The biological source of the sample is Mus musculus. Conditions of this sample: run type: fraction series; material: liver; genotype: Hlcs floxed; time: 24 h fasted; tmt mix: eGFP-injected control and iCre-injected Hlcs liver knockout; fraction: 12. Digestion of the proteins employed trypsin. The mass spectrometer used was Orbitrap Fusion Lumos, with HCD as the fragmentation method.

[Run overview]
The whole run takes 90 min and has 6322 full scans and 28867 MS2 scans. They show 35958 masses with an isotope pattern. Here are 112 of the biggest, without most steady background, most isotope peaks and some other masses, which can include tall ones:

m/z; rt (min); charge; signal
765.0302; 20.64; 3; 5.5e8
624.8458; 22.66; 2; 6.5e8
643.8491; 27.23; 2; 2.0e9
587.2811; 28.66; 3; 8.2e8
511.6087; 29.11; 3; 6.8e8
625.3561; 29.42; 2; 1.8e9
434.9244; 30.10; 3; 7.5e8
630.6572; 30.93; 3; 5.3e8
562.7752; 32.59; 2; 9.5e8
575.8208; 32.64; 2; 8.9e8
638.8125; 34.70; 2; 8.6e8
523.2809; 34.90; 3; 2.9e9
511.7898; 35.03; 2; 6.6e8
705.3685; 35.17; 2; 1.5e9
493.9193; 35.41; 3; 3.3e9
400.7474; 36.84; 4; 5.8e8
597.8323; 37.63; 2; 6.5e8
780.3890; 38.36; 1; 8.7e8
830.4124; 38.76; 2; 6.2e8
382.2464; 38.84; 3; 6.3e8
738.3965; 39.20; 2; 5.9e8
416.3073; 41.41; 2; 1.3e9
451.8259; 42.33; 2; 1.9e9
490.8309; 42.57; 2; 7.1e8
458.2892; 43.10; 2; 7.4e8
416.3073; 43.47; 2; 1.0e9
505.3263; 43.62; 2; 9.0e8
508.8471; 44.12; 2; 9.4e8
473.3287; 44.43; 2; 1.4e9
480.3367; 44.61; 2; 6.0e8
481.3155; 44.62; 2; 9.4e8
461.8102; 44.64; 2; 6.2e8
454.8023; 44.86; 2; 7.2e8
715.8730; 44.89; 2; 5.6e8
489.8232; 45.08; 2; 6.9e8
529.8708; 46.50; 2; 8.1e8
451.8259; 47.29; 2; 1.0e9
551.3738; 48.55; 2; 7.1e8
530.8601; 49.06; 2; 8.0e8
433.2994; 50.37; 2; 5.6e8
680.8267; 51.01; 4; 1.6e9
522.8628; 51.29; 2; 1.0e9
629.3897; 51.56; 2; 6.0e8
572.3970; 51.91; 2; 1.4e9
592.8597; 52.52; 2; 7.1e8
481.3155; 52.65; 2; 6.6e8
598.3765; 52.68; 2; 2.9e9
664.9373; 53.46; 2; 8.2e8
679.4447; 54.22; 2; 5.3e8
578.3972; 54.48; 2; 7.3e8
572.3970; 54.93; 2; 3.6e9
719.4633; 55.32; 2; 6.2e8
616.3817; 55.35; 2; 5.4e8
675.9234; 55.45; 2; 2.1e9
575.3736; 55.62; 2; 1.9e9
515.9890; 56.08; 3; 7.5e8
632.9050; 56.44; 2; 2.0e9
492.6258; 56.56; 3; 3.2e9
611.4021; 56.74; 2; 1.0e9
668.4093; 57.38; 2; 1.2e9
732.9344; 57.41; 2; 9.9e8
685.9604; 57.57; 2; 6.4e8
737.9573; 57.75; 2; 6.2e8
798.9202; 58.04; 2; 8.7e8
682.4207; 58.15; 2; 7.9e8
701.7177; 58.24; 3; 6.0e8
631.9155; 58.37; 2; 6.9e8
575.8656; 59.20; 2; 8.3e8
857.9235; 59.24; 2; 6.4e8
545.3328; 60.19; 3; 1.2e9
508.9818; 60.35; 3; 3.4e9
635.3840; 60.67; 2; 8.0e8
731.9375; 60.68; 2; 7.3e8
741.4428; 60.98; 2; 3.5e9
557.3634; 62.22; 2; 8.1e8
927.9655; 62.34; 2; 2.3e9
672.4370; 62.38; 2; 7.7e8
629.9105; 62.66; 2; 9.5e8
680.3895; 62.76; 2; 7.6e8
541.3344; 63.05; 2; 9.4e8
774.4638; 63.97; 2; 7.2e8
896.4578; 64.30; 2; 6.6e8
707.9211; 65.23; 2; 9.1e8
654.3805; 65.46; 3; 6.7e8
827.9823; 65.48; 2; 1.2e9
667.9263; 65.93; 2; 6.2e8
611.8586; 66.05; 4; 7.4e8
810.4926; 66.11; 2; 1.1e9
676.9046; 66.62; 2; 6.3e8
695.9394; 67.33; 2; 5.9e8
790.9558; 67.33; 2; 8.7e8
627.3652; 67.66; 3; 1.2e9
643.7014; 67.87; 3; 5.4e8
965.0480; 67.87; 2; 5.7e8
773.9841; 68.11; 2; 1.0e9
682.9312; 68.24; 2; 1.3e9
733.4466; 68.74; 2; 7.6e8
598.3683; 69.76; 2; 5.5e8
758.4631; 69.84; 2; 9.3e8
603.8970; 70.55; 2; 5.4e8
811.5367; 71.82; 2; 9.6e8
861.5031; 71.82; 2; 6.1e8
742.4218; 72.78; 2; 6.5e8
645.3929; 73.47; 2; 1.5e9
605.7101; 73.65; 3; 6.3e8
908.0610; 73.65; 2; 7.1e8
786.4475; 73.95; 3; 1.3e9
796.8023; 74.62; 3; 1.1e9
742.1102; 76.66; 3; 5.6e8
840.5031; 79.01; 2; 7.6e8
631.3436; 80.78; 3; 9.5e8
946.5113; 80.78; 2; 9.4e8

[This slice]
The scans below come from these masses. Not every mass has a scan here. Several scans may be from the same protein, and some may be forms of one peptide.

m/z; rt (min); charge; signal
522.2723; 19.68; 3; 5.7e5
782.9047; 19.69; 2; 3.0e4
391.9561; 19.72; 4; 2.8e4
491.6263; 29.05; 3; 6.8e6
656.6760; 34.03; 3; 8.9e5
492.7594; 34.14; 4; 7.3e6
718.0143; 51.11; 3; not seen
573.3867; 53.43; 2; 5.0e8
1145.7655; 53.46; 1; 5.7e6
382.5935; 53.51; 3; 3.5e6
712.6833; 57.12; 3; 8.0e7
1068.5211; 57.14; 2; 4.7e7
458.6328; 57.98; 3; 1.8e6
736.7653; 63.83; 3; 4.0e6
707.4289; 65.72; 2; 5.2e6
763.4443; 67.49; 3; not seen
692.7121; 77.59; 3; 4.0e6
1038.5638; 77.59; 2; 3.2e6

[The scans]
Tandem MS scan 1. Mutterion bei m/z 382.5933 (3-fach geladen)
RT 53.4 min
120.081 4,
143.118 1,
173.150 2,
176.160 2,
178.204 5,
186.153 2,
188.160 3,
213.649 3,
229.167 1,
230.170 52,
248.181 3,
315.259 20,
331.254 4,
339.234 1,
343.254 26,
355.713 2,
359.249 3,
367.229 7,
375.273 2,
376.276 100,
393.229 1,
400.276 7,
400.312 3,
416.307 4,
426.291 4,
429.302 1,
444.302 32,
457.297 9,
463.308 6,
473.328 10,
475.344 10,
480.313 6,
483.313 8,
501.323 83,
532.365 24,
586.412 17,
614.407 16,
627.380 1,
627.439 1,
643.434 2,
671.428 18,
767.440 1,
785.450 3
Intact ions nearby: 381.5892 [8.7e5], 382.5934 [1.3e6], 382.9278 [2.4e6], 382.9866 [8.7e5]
Putative peptide: (tmt)-ITGLGVK(tmt)
How sure: 0.98
Alternative assignments: none close
Peak identities: y1 = 376.28 | b3 = 501.32 | tag ion = 230.17 | b2 = 444.30 | b1 = 343.25 | y3 = 532.37 | a1 = 315.26 | b5 = 671.43 | a4 = 586.41 | b4 = 614.41 | y2 = 475.34 | a3 = 473.33 | b3-H2O = 483.31 | a2 = 416.31 | b2-H2O = 426.29 | y1-NH3 = 359.25 | a5 = 643.43 | y4-H2O = 627.44

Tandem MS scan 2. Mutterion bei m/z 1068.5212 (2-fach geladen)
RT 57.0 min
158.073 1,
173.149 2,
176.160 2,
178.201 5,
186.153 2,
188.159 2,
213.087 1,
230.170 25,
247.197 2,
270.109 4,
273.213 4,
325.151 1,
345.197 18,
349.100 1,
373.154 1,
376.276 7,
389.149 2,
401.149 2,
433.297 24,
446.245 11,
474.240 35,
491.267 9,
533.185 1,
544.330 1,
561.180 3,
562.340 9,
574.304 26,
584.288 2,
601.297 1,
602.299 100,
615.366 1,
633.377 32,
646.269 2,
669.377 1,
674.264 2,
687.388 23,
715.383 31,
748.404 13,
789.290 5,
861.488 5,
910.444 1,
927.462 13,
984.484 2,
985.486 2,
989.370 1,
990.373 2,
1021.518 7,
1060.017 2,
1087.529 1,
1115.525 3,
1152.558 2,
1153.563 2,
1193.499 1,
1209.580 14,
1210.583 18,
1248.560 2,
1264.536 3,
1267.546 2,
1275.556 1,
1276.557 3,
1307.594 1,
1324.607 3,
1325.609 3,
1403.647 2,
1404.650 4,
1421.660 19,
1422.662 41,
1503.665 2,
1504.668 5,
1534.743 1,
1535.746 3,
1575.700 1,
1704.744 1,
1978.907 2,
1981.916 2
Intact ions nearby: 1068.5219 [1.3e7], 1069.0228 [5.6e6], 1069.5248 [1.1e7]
Putative peptide: (tmt)-DEQIPDGMC(cam)IDAEGK(tmt)
How sure: 0.99
Alternative assignments: none close
Peak identities: b3 = 602.30 | b2 = 474.24 | y4 = 633.38 | b4 = 715.38 | a3 = 574.30 | tag ion = 230.17 | y2 = 433.30 | a4 = 687.39 | y11 = 1421.66 | y9 M+1 = 1210.58 | b1 = 345.20 | y9 = 1209.58 | y5 = 748.40 | b6 = 927.46 | a2 = 446.25 | y3 = 562.34 | y7 = 1021.52 | y1 = 376.28 | y6 = 861.49 | int. PDG = 270.11 | y10 M+1 = 1325.61 | int. PDGMC(cam) = 561.18 | y10 = 1324.61 | b8 = 1115.53 | int. PDGM = 401.15 | b7 M+1 = 985.49 | b11 = 1503.67 | b7 = 984.48 | int. C(cam)ID = 389.15 | int. PDGMC(cam)I = 674.26 | b3-H2O = 584.29 | y8 M+1 = 1153.56 | y8 = 1152.56 | prec-NH3++ = 1060.02 | y11-H2O = 1403.65 | y3-H2O = 544.33 | b9 = 1275.56 | a8 = 1087.53 | int. GMC(cam) = 349.10 | int. PD = 213.09 | y12 = 1534.74 | y4-H2O = 615.37 | b6-NH3 = 910.44

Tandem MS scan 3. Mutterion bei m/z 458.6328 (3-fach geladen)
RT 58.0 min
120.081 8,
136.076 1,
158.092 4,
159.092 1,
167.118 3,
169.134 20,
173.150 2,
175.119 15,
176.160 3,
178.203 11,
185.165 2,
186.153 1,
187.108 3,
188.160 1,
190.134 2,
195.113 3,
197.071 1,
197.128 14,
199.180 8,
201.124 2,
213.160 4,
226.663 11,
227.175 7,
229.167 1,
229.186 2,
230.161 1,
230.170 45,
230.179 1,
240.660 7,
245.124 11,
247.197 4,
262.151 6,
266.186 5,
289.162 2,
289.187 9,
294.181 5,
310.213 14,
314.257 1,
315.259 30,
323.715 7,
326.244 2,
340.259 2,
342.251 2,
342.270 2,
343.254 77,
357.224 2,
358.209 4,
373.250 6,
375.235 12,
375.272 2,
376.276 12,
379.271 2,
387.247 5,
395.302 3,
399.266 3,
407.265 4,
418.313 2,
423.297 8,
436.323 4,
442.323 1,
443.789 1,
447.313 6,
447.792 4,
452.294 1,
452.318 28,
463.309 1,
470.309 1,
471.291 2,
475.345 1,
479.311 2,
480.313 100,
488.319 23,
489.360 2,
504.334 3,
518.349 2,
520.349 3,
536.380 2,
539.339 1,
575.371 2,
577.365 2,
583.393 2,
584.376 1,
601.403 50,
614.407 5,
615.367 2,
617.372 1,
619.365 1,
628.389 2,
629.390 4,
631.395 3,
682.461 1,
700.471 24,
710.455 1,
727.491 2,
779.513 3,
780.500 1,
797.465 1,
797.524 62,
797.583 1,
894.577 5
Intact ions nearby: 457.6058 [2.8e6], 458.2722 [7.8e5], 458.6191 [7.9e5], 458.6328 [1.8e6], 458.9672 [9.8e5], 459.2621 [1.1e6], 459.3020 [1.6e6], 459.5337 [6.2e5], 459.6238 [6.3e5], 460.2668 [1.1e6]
Putative peptide: (tmt)-LHPPVLLISR
How sure: 0.99
Alternative assignments: none close
Peak identities: b2 = 480.31 | b1 = 343.25 | y7 = 797.52 | y5 = 601.40 | tag ion = 230.17 | a1 = 315.26 | a2 = 452.32 | y6 = 700.47 | y4 = 488.32 | int. PV-CO = 169.13 | y1 = 175.12 | int. PVL = 310.21 | int. PV = 197.13 | y3 = 375.24 | y2-NH3 = 245.12 | b3++ = 289.19 | int. PVLL = 423.30 | int. LL-CO = 199.18 | int. LL = 227.18 | b2++ = 240.66 | y2 = 262.15 | b5++ = 387.25 | y8 = 894.58 | int. PPV = 294.18 | y3-NH3 = 358.21 | int. VL = 213.16 | y8++ = 447.79 | y1-NH3 = 158.09 | int. PPVL = 407.27 | int. PP-CO = 167.12 | y7-H2O = 779.51 | y7++ = 399.27 | int. PPVLL = 520.35 | int. PP = 195.11 | y5-H2O = 583.39 | b3 = 577.37 | int. VL-CO = 185.17 | int. IS = 201.12 | int. VLL = 326.24 | int. PVLLI = 536.38 | int. LLI = 340.26 | y3-H2O = 357.22 | y4-NH3 = 471.29 | b6++ = 443.79 | y4-H2O = 470.31 | y6-H2O = 682.46 | y5-NH3 = 584.38 | y7-NH3 = 780.50

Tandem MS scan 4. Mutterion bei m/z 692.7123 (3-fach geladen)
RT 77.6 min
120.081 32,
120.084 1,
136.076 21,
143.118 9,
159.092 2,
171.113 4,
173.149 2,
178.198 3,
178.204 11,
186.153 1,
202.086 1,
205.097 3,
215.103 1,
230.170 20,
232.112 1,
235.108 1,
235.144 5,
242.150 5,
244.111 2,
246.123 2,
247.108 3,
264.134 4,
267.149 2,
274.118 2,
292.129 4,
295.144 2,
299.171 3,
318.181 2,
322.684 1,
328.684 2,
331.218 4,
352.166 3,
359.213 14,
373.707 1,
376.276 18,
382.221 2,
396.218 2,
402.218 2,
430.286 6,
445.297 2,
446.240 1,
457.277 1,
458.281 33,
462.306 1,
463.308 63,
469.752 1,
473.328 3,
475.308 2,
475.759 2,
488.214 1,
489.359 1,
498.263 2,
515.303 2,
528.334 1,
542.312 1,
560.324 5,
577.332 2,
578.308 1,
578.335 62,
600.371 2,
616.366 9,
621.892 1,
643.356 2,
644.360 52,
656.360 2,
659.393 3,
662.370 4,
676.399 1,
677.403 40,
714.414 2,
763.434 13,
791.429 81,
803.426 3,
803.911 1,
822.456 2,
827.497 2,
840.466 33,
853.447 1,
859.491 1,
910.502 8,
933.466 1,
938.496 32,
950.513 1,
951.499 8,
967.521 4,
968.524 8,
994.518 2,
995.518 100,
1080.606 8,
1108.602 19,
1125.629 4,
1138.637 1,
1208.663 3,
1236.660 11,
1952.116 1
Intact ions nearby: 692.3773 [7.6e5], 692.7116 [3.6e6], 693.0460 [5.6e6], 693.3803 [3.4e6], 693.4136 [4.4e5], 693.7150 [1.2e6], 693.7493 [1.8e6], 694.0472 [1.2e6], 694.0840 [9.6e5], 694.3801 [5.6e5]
Putative peptide: (tmt)-EVWFFGLQYVDSK(tmt)
How sure: 0.99
Alternative assignments: none close
Peak identities: b6 = 995.52 | b4 = 791.43 | y2 = 463.31 | y3 = 578.34 | b3 = 644.36 | y4 = 677.40 | b2 = 458.28 | y5 = 840.47 | Imm-F = 120.08 | b5 = 938.50 | Imm-Y = 136.08 | tag ion = 230.17 | b7 = 1108.60 | y1 = 376.28 | b1 = 359.21 | a4 = 763.43 | b8 = 1236.66 | int. GL-CO = 143.12 | a3 = 616.37 | y6 = 968.52 | y6-NH3 = 951.50 | a5 = 910.50 | a7 = 1080.61 | a2 = 430.29 | int. LQ = 242.15 | y3-H2O = 560.32 | int. GL = 171.11 | a1 = 331.22 | int. QY-CO = 264.13 | a6 = 967.52 | int. QY = 292.13 | int. GLQ = 299.17 | int. FG = 205.10 | y4-H2O = 659.39 | int. FFG = 352.17 | a8 = 1208.66 | y5-H2O = 822.46 | Imm-W = 159.09 | y6-H2O++ = 475.76 | int. FF-CO = 267.15 | y2-H2O = 445.30 | int. FF = 295.14 | y9++ = 643.36 | int. FGL = 318.18 | int. VD = 215.10 | y6-H2O = 950.51 | int. FGLQ = 446.24 | y8 = 1138.64

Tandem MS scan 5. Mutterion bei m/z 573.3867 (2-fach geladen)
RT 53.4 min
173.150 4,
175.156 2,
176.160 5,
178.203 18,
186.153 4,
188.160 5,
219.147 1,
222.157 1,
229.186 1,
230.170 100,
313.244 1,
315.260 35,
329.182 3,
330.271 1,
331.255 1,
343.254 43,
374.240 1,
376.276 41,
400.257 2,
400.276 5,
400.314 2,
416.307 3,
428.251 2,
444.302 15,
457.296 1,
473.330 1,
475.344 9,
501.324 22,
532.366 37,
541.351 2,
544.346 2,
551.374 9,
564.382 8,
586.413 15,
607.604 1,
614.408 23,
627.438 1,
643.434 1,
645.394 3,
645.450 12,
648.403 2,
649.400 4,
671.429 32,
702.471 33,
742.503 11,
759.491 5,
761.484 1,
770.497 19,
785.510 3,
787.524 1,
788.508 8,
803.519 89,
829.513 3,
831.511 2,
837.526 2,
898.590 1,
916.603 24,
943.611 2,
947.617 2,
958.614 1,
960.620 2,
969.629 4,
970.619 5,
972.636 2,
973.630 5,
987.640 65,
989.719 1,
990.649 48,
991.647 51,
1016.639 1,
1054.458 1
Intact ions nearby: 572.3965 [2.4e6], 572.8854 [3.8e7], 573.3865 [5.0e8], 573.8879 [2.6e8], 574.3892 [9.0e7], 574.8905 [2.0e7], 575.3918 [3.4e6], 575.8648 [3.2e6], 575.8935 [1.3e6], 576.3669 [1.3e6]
The same neutral mass as scan 1, in a different charge state and at about the same time. The peaks in common include scan 1's b1, b2, b3, b4, b5, y1, y2 and y3.
Putative peptide: (tmt)-ITGLGVK(tmt)
How sure: 0.99
Alternative assignments: none close
Peak identities: tag ion = 230.17 | y6 = 803.52 | b1 = 343.25 | y1 = 376.28 | y3 = 532.37 | a1 = 315.26 | y5 = 702.47 | b5 = 671.43 | b4 = 614.41 | b3 = 501.32 | b6 = 770.50 | a4 = 586.41 | b2 = 444.30 | y4 = 645.45 | a6 = 742.50 | y2 = 475.34 | prec-H2O++ = 564.38 | y6-H2O = 785.51 | int. TGLG = 329.18 | a2 = 416.31 | a5 = 643.43 | a3 = 473.33 | y4-H2O = 627.44

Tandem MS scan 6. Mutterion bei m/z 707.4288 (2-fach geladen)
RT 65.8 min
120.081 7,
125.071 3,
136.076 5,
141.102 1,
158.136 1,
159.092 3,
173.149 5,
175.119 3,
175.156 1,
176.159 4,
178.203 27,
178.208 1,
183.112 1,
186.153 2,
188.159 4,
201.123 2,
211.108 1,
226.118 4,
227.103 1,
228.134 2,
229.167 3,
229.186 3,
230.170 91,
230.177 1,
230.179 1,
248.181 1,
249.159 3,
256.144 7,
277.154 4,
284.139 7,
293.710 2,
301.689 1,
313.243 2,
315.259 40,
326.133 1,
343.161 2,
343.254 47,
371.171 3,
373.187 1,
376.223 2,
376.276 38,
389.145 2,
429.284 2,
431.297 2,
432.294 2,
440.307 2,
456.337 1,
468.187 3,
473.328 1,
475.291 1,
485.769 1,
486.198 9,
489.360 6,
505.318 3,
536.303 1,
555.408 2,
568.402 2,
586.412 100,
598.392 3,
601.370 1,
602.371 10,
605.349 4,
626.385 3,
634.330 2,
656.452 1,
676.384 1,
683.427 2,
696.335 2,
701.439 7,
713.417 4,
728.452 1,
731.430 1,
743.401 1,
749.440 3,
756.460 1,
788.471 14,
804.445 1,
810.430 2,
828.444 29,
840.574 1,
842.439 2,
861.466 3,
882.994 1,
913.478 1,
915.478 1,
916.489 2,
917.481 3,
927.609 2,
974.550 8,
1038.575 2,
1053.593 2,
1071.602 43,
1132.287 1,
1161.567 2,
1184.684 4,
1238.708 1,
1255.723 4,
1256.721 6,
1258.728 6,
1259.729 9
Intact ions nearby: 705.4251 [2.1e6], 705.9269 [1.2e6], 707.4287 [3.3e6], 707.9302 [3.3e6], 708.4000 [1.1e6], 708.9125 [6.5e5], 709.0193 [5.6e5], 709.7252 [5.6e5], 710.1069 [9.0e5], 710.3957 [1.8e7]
Putative peptide: (tmt)-LPWSDPLK(tmt)
How sure: 0.99
Alternative assignments: none close
Peak identities: y3 = 586.41 | tag ion = 230.17 | b1 = 343.25 | y7 = 1071.60 | a1 = 315.26 | y1 = 376.28 | b5 = 828.44 | y5 = 788.47 | int. PWSD = 486.20 | y6 = 974.55 | y4 = 701.44 | int. PW = 284.14 | int. PW-CO = 256.14 | y2 = 489.36 | b4 = 713.42 | Imm-W = 159.09 | a3 = 598.39 | b3 = 626.39 | int. PWS = 371.17 | y3-H2O = 568.40 | y7-H2O = 1053.59 | b7 = 1038.58 | int. WSD = 389.15 | b2 = 440.31 | b5-H2O = 810.43 | int. PWSDPL = 696.34 | y4-H2O = 683.43 | y7++ = 536.30

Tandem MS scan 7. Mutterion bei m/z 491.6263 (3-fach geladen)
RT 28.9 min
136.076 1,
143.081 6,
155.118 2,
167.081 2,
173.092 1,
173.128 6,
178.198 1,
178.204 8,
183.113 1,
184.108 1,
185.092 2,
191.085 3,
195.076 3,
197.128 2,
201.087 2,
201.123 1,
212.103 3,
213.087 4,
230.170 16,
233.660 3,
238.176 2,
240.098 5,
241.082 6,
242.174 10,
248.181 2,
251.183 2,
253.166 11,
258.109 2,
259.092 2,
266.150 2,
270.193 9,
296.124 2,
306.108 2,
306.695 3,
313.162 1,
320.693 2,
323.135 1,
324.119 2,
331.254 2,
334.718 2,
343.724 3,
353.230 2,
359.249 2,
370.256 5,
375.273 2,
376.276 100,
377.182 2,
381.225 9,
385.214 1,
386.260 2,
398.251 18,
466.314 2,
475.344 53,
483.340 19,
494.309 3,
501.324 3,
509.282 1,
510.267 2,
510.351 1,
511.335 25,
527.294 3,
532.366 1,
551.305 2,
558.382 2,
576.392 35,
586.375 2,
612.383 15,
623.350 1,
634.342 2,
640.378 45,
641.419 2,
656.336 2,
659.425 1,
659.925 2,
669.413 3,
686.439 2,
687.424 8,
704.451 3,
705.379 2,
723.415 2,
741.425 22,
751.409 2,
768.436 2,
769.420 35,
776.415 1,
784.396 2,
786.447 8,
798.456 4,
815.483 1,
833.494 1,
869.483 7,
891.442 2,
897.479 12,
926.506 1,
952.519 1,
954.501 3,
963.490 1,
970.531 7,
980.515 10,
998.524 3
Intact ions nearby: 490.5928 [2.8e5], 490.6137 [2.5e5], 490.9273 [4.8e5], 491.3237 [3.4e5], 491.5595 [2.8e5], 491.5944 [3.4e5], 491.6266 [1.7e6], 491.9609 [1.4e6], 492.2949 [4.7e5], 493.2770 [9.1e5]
Putative peptide: LRQIEEQTVK(tmt)
How sure: 0.99
Alternative assignments: none close
Peak identities: y1 = 376.28 | y2 = 475.34 | b5 = 640.38 | b6 = 769.42 | y3 = 576.39 | b4 = 511.34 | a6 = 741.43 | a4 = 483.34 | b3 = 398.25 | tag ion = 230.17 | a5 = 612.38 | b7 = 897.48 | b2-NH3 = 253.17 | b8-H2O = 980.52 | b2 = 270.19 | b3-NH3 = 381.23 | y4-NH3 = 687.42 | a7 = 869.48 | a8 = 970.53 | int. EE-H2O = 241.08 | int. TV-CO = 173.13 | int. EQ-H2O = 240.10 | a3 = 370.26 | y4-H2O++ = 343.72 | y4 = 704.45 | int. RQIE = 527.29 | b4-NH3 = 494.31 | b8 = 998.52 | y3-H2O = 558.38 | b6-H2O = 751.41 | y1-NH3 = 359.25 | y4-H2O = 686.44 | int. EE = 259.09 | b5++ = 320.69 | int. EQ = 258.11 | y2++ = 238.18 | int. TV-H2O = 183.11 | y5-H2O = 815.48 | b5-NH3 = 623.35 | y5 = 833.49 | int. TV = 201.12 | b6++ = 385.21

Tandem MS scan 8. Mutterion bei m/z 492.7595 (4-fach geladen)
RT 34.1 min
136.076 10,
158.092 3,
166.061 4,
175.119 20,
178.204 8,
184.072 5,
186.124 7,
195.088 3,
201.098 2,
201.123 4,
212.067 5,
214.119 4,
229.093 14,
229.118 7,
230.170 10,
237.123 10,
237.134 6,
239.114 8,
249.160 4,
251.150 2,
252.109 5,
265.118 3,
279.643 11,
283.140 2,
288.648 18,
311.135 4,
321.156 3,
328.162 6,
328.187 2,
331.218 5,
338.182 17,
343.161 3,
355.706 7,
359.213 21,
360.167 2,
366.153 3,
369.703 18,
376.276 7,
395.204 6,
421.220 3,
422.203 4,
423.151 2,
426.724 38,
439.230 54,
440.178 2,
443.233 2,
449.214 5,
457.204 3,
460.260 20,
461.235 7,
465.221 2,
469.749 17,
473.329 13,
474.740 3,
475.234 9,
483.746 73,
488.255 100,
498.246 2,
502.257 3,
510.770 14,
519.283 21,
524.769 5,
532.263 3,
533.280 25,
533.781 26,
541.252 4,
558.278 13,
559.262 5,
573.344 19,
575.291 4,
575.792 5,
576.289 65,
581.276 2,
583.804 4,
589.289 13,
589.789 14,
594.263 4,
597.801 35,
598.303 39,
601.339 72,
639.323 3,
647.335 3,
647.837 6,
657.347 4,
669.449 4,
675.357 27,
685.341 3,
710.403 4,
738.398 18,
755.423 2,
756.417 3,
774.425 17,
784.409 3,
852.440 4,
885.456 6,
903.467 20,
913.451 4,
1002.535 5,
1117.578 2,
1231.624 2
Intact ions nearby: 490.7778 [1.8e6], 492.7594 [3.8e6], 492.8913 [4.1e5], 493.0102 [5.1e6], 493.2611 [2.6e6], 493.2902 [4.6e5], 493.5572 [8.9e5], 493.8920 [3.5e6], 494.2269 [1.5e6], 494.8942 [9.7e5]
Putative peptide: (tmt)-EEIHNNVEVVHTYR
How sure: 0.99
Alternative assignments: none close
Peak identities: b2 = 488.26 | b6++ = 483.75 | b3 = 601.34 | y4 = 576.29 | y3 = 439.23 | b8++ M+1 = 598.30 | b5++ = 426.72 | b8++ = 597.80 | y5 = 675.36 | b7++ M+1 = 533.78 | b7++ = 533.28 | b1 = 359.21 | y1 = 175.12 | a2 = 460.26 | y7 = 903.47 | a3 = 573.34 | b4++ = 369.70 | b4 = 738.40 | y4++ = 288.65 | y6 = 774.43 | y2 = 338.18 | b8-NH3++ M+1 = 589.79 | int. NN = 229.09 | b8-NH3++ = 589.29 | y4-H2O = 558.28 | y4-H2O++ = 279.64 | Imm-Y = 136.08 | tag ion = 230.17 | int. TY-CO = 237.12 | b6-NH3++ = 475.23 | int. HT = 239.11 | int. VE = 229.12 | int. NV-CO = 186.12 | y7-H2O = 885.46 | int. NNV = 328.16 | int. VH = 237.13 | y4-NH3 = 559.26 | y8 = 1002.54 | a1 = 331.22 | int. HN = 252.11 | b7-NH3++ = 524.77 | int. NV = 214.12 | a4 = 710.40 | b5 = 852.44 | int. VE-CO = 201.12 | y5-H2O = 657.35 | y3-NH3 = 422.20 | int. HNN = 366.15 | y2-NH3 = 321.16 | b9++ = 647.34 | b6-H2O++ = 474.74 | y3-H2O = 421.22 | int. NNVE = 457.20 | y1-NH3 = 158.09 | int. TY = 265.12 | y6-H2O = 756.42 | int. NVE = 343.16 | y7-H2O++ = 443.23 | int. HNNV = 465.22 | int. NN-CO = 201.10 | int. IH = 251.15 | int. VEV = 328.19

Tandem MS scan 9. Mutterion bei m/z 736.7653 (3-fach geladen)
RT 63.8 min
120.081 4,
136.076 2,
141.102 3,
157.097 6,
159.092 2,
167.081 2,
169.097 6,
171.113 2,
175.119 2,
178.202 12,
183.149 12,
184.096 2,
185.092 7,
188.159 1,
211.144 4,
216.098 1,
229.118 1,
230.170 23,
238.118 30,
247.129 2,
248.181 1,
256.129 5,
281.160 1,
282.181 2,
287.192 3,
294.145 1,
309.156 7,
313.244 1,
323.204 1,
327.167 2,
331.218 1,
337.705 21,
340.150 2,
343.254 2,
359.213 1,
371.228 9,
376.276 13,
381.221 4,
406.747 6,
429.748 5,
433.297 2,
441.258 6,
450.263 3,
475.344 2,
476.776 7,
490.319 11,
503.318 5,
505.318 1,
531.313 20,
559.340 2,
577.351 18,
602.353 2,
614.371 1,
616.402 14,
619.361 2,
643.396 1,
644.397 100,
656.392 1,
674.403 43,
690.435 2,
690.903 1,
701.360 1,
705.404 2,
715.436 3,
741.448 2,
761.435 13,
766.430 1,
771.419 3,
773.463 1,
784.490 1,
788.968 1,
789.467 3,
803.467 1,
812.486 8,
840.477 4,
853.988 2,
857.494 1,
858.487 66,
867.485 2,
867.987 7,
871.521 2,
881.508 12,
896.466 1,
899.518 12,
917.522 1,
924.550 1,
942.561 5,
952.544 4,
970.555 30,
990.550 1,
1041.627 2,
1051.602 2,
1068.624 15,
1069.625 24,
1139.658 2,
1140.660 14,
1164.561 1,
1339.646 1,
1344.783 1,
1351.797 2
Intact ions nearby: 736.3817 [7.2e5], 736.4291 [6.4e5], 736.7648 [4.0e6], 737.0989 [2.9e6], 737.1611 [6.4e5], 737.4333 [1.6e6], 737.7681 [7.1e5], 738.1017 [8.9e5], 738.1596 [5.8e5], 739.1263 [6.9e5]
Putative peptide: (tmt)-GPFLPASAVAPIPSPSNK(tmt)
How sure: 0.99
Alternative assignments: none close
Peak identities: b4 = 644.40 | y6 = 858.49 | y4 = 674.40 | int. PAS-H2O = 238.12 | b8 = 970.56 | b9 = 1069.63 | tag ion = 230.17 | y4++ = 337.71 | b3 = 531.31 | y3 = 577.35 | y8 = 1068.62 | a4 = 616.40 | b10 = 1140.66 | y1 = 376.28 | y5 = 761.44 | b7-H2O = 881.51 | int. LP-CO = 183.15 | b7 = 899.52 | y2 = 490.32 | b6 = 812.49 | int. PS = 185.09 | int. PS-CO = 157.10 | int. PA = 169.10 | a3 = 503.32 | int. PAS = 256.13 | y6++ = 429.75 | a8 = 942.56 | b8-H2O = 952.54 | y5++ = 381.22 | y6-H2O = 840.48 | Imm-F = 120.08 | int. LP = 211.14 | int. PA-CO = 141.10 | b1 = 287.19 | y9 = 1139.66 | int. PASA = 327.17 | a7 = 871.52 | y3-H2O = 559.34 | a9 = 1041.63 | int. AV = 171.11 | int. PS-H2O = 167.08 | b5 = 741.45 | int. LPA = 282.18 | y4-H2O = 656.39 | a6 = 784.49

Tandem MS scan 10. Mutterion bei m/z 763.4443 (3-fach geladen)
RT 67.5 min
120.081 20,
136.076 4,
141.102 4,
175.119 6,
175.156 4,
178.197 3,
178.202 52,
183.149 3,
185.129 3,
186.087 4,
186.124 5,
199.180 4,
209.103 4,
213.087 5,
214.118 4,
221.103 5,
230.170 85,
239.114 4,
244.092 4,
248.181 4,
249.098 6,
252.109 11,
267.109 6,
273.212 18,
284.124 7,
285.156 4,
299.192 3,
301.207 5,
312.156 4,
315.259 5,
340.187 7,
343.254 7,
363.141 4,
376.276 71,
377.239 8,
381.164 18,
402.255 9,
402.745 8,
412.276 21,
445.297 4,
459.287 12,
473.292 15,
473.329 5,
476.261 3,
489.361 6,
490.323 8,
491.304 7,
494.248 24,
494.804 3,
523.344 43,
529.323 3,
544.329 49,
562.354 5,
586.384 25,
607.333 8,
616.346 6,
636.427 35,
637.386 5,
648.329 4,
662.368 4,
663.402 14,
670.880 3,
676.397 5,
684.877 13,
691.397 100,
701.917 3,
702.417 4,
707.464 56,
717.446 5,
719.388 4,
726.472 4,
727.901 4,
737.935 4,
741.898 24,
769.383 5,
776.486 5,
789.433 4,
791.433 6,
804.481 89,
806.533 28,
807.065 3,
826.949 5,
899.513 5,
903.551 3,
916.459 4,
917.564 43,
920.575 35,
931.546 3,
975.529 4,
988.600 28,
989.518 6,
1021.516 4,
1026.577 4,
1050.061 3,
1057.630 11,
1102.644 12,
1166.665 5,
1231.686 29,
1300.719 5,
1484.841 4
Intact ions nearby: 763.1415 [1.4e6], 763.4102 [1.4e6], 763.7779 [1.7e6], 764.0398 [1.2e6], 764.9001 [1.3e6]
Putative peptide: (tmt)-ATAAFILANEHNVALFK(tmt)
How sure: 0.99
Alternative assignments: none close
Peak identities: b5 = 691.40 | b6 = 804.48 | tag ion = 230.17 | y1 = 376.28 | y4 = 707.46 | b4 = 544.33 | y2 = 523.34 | b7 = 917.56 | y6 = 920.58 | y3 = 636.43 | b10 = 1231.69 | b8 = 988.60 | y5 = 806.53 | b12++ = 741.90 | Imm-F = 120.08 | a1 = 273.21 | b3 = 473.29 | a5 = 663.40 | b11++ = 684.88 | b9 = 1102.64 | y7 = 1057.63 | int. HN = 252.11 | b2 = 402.26 | int. EH = 267.11 | int. EH-H2O = 249.10 | b13++ = 791.43 | b14++ = 826.95 | y14-H2O++ = 899.51 | a6 = 776.49 | int. NV-CO = 186.12 | y9 = 1300.72 | b1 = 301.21 | int. NVA = 285.16 | int. NV = 214.12 | a3 = 445.30 | int. AN = 186.09 | int. NE = 244.09 | int. EH-CO = 239.11 | y11 = 1484.84 | y7++ = 529.32 | y6-NH3 = 903.55 | int. LA = 185.13

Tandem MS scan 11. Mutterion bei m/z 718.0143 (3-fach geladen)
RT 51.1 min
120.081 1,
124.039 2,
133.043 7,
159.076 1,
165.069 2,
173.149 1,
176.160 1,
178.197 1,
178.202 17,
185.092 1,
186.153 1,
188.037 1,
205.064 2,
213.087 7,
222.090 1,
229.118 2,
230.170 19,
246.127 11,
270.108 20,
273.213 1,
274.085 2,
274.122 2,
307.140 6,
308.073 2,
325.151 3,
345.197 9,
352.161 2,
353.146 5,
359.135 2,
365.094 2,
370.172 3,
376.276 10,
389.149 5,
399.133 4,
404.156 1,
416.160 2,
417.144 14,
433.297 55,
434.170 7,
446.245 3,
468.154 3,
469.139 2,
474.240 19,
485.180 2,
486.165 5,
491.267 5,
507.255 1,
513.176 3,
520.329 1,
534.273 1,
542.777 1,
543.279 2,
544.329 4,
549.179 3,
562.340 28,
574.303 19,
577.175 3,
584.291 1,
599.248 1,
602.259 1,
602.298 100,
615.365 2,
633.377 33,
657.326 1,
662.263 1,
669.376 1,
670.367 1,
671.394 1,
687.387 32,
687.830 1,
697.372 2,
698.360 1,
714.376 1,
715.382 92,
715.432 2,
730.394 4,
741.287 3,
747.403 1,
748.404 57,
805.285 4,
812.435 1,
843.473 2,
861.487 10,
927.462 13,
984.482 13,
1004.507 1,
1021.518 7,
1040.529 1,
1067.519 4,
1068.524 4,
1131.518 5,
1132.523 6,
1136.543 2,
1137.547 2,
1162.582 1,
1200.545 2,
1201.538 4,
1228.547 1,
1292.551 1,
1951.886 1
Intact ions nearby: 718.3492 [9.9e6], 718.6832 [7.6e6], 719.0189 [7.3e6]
Compared with scan 2, the neutral mass is about 15.99 Da heavier. Shared peaks include scan 2's b7, y1, y2, y3, y4, y5, y6 and y7. Moved by the same mass: that scan's b8 to 1131.52.
Putative peptide: (tmt)-DEQIPDGM(ox)C(cam)IDAEGK(tmt)
How sure: 0.99
Alternative assignments: none close
Peak identities: b3 = 602.30 | b4 = 715.38 | y5 = 748.40 | y2 = 433.30 | y4 = 633.38 | a4 = 687.39 | y3 = 562.34 | int. PDG = 270.11 | b2 = 474.24 | tag ion = 230.17 | a3 = 574.30 | int. PDGM(ox) = 417.14 | b7 = 984.48 | b6 = 927.46 | int. C(cam)I-CO = 246.13 | y6 = 861.49 | y1 = 376.28 | b1 = 345.20 | int. PD = 213.09 | Imm-C(cam) = 133.04 | y7 = 1021.52 | b8 M+1 = 1132.52 | int. C(cam)ID = 389.15 | b8 = 1131.52 | b8-CH4SO M+1 = 1068.52 | y5-H2O = 730.39 | y3-H2O = 544.33 | b8-CH4SO = 1067.52 | a2 = 446.25 | int. PDGM(ox)C(cam) = 577.18 | b4-H2O = 697.37 | int. GM(ox) = 205.06 | int. C(cam)I = 274.12 | int. GM(ox)C(cam) = 365.09 | y4-H2O = 615.37 | int. ID = 229.12 | int. M(ox)C(cam) = 308.07 | y6-H2O = 843.47 | int. PD-CO = 185.09 | b4-NH3 = 698.36 | b3-H2O = 584.29 | b5 = 812.44

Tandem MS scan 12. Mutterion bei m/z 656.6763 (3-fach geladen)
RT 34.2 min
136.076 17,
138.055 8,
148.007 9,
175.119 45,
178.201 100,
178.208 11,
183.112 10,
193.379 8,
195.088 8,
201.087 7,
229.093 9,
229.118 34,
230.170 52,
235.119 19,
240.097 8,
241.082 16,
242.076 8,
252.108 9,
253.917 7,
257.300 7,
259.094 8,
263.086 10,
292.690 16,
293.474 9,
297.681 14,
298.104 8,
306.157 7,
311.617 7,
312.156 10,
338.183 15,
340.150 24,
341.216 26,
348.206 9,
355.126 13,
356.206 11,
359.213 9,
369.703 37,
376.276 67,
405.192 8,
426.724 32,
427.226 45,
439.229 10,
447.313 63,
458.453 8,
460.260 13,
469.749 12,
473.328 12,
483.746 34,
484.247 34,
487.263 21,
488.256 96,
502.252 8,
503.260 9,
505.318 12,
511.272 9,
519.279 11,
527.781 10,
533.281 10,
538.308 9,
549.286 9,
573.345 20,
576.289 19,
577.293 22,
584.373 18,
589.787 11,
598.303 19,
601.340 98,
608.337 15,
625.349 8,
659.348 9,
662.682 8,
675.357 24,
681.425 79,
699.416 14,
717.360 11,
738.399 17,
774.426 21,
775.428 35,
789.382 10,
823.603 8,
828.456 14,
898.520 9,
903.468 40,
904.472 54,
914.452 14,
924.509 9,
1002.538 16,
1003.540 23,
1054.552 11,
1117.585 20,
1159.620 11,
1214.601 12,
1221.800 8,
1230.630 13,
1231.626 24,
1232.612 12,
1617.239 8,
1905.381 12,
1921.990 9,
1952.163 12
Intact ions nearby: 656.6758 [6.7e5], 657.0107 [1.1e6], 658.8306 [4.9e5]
Same neutral mass as scan 8, in a different charge state and at about the same time. The peaks in common include scan 8's y1, y2, y3, y4, y5, y6, y7 and y8.
Putative peptide: (tmt)-EEIHNNVEVVHTYR
How sure: 0.99
Alternative assignments: none close
Peak identities: b3 = 601.34 | b2 = 488.26 | tag ion = 230.17 | y1 = 175.12 | y7 = 903.47 | b4++ = 369.70 | b6++ M+1 = 484.25 | b6++ = 483.75 | b5++ = 426.72 | y5 = 675.36 | y6 = 774.43 | a3 = 573.35 | y4 = 576.29 | b4 = 738.40 | Imm-Y = 136.08 | y8 = 1002.54 | y2 = 338.18 | a2 = 460.26 | y10 = 1230.63 | y3 = 439.23 | b7++ = 533.28 | b1 = 359.21

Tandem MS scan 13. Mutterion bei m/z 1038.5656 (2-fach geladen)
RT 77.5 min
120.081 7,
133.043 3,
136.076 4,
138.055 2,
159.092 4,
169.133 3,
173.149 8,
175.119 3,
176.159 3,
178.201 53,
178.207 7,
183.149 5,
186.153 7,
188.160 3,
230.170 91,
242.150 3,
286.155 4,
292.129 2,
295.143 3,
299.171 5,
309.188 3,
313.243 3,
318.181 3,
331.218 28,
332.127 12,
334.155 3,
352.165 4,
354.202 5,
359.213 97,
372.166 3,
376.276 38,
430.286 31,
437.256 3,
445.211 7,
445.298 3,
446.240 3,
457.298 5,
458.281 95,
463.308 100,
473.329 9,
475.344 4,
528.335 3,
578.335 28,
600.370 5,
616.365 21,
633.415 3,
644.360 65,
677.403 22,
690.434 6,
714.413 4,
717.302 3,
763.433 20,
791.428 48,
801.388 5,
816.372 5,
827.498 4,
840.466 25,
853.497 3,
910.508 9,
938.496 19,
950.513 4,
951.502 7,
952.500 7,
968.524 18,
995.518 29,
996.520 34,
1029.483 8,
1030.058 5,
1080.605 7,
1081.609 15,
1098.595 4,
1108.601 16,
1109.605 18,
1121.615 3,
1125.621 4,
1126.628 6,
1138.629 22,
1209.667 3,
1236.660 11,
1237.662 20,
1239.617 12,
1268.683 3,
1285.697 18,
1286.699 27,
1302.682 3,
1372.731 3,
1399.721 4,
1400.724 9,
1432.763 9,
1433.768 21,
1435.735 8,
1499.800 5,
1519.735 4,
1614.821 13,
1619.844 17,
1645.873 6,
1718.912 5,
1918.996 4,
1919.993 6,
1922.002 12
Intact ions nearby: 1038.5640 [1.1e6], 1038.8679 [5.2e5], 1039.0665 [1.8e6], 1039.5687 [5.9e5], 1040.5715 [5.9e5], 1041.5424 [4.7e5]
The same neutral mass as scan 4, in a different charge state and at about the same time. Recurring here: that scan's b8, y1, y2, y3, y4, y5, y6 and y8.
Putative peptide: (tmt)-EVWFFGLQYVDSK(tmt)
How sure: 0.99
Alternative assignments: none close
Peak identities: y2 = 463.31 | b1 = 359.21 | b2 = 458.28 | tag ion = 230.17 | b3 = 644.36 | b4 = 791.43 | y1 = 376.28 | b6 M+1 = 996.52 | a2 = 430.29 | b6 = 995.52 | y3 = 578.34 | a1 = 331.22 | y9 M+1 = 1286.70 | y5 = 840.47 | y8 = 1138.63 | y4 = 677.40 | a3 = 616.37 | a4 = 763.43 | b5 = 938.50 | y6 = 968.52 | b7 M+1 = 1109.61 | y9 = 1285.70 | b7 = 1108.60 | y7 = 1081.61 | b8 = 1236.66 | a5 = 910.51 | y10 = 1432.76 | Imm-F = 120.08 | a7 = 1080.61 | y6-NH3 M+1 = 952.50 | y6-NH3 = 951.50 | prec-NH3++ = 1030.06 | int. GLQ = 299.17 | int. VW = 286.16 | Imm-Y = 136.08 | b9 = 1399.72 | int. FFG = 352.17 | y6-H2O = 950.51 | Imm-W = 159.09 | y9-NH3 = 1268.68 | int. FF = 295.14 | int. LQ = 242.15 | int. WF = 334.16 | y2-H2O = 445.30 | int. FGLQ = 446.24 | int. FGL = 318.18 | int. QY = 292.13

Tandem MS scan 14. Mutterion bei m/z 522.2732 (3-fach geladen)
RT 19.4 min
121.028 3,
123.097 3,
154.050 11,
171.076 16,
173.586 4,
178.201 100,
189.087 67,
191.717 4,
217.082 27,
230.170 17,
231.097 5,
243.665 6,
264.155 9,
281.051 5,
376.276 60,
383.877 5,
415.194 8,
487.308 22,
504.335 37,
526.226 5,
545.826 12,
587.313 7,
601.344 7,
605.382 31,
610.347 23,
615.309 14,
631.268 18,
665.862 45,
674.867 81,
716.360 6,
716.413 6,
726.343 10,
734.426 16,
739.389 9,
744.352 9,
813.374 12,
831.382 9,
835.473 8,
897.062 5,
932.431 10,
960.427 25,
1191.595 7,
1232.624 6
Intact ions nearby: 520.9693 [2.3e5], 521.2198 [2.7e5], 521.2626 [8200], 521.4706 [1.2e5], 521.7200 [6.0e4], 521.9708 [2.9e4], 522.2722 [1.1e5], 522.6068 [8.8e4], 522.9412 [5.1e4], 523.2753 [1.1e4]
Putative peptide: SEEERVTETQK(tmt)
How sure: 0.99
Alternative assignments: none close
Peak identities: y9++ = 674.87 | a2 = 189.09 | y1 = 376.28 | y9-H2O++ = 665.86 | y2 = 504.34 | y3 = 605.38 | b2 = 217.08 | b8 = 960.43 | y8++ = 610.35 | y2-NH3 = 487.31 | b5 = 631.27 | tag ion = 230.17 | y4 = 734.43 | b7-H2O = 813.37 | y7++ = 545.83 | a8 = 932.43 | y10++ = 739.39 | b7 = 831.38 | int. EER = 415.19 | y5 = 835.47 | y8-H2O++ = 601.34 | y4-H2O = 716.41 | int. TE = 231.10

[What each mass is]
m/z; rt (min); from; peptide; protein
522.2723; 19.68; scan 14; SEEERVTETQK(tmt); Rdx
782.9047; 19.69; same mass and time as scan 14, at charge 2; SEEERVTETQK(tmt); Rdx
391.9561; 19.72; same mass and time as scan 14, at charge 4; SEEERVTETQK(tmt); Rdx
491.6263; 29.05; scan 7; LRQIEEQTVK(tmt); Rdx
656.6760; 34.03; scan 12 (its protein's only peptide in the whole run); (tmt)-EEIHNNVEVVHTYR; Ndrg1 (rests on one peptide)
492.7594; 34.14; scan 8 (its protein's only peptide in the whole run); (tmt)-EEIHNNVEVVHTYR; Ndrg1 (rests on one peptide)
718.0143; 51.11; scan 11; (tmt)-DEQIPDGM(ox)C(cam)IDAEGK(tmt); Rgn
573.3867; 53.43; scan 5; (tmt)-ITGLGVK(tmt); Rgn
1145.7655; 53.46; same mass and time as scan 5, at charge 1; (tmt)-ITGLGVK(tmt); Rgn
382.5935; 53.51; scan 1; (tmt)-ITGLGVK(tmt); Rgn
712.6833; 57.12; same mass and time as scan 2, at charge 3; (tmt)-DEQIPDGMC(cam)IDAEGK(tmt); Rgn
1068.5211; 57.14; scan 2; (tmt)-DEQIPDGMC(cam)IDAEGK(tmt); Rgn
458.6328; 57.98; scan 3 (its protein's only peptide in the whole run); (tmt)-LHPPVLLISR; Cyp4f13 (rests on one peptide)
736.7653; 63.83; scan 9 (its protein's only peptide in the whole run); (tmt)-GPFLPASAVAPIPSPSNK(tmt); Tbrg4 (rests on one peptide)
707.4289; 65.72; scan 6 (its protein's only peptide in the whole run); (tmt)-LPWSDPLK(tmt); Thumpd3 (rests on one peptide)
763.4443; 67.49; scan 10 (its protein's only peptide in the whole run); (tmt)-ATAAFILANEHNVALFK(tmt); Ipo5 (rests on one peptide)
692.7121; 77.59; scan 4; (tmt)-EVWFFGLQYVDSK(tmt); Rdx
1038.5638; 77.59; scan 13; (tmt)-EVWFFGLQYVDSK(tmt); Rdx

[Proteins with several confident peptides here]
- Scans 1, 2, 5 and 11: 2 peptides of Regucalcin (Rgn, Q64374). These scans cover residues 199-213 and 284-290 of its 299 residues.
- Scans 4, 7, 13 and 14: 3 peptides of Radixin (Rdx, P26043). These scans cover residues 41-53, 351-360 and 510-520 of its 583 residues.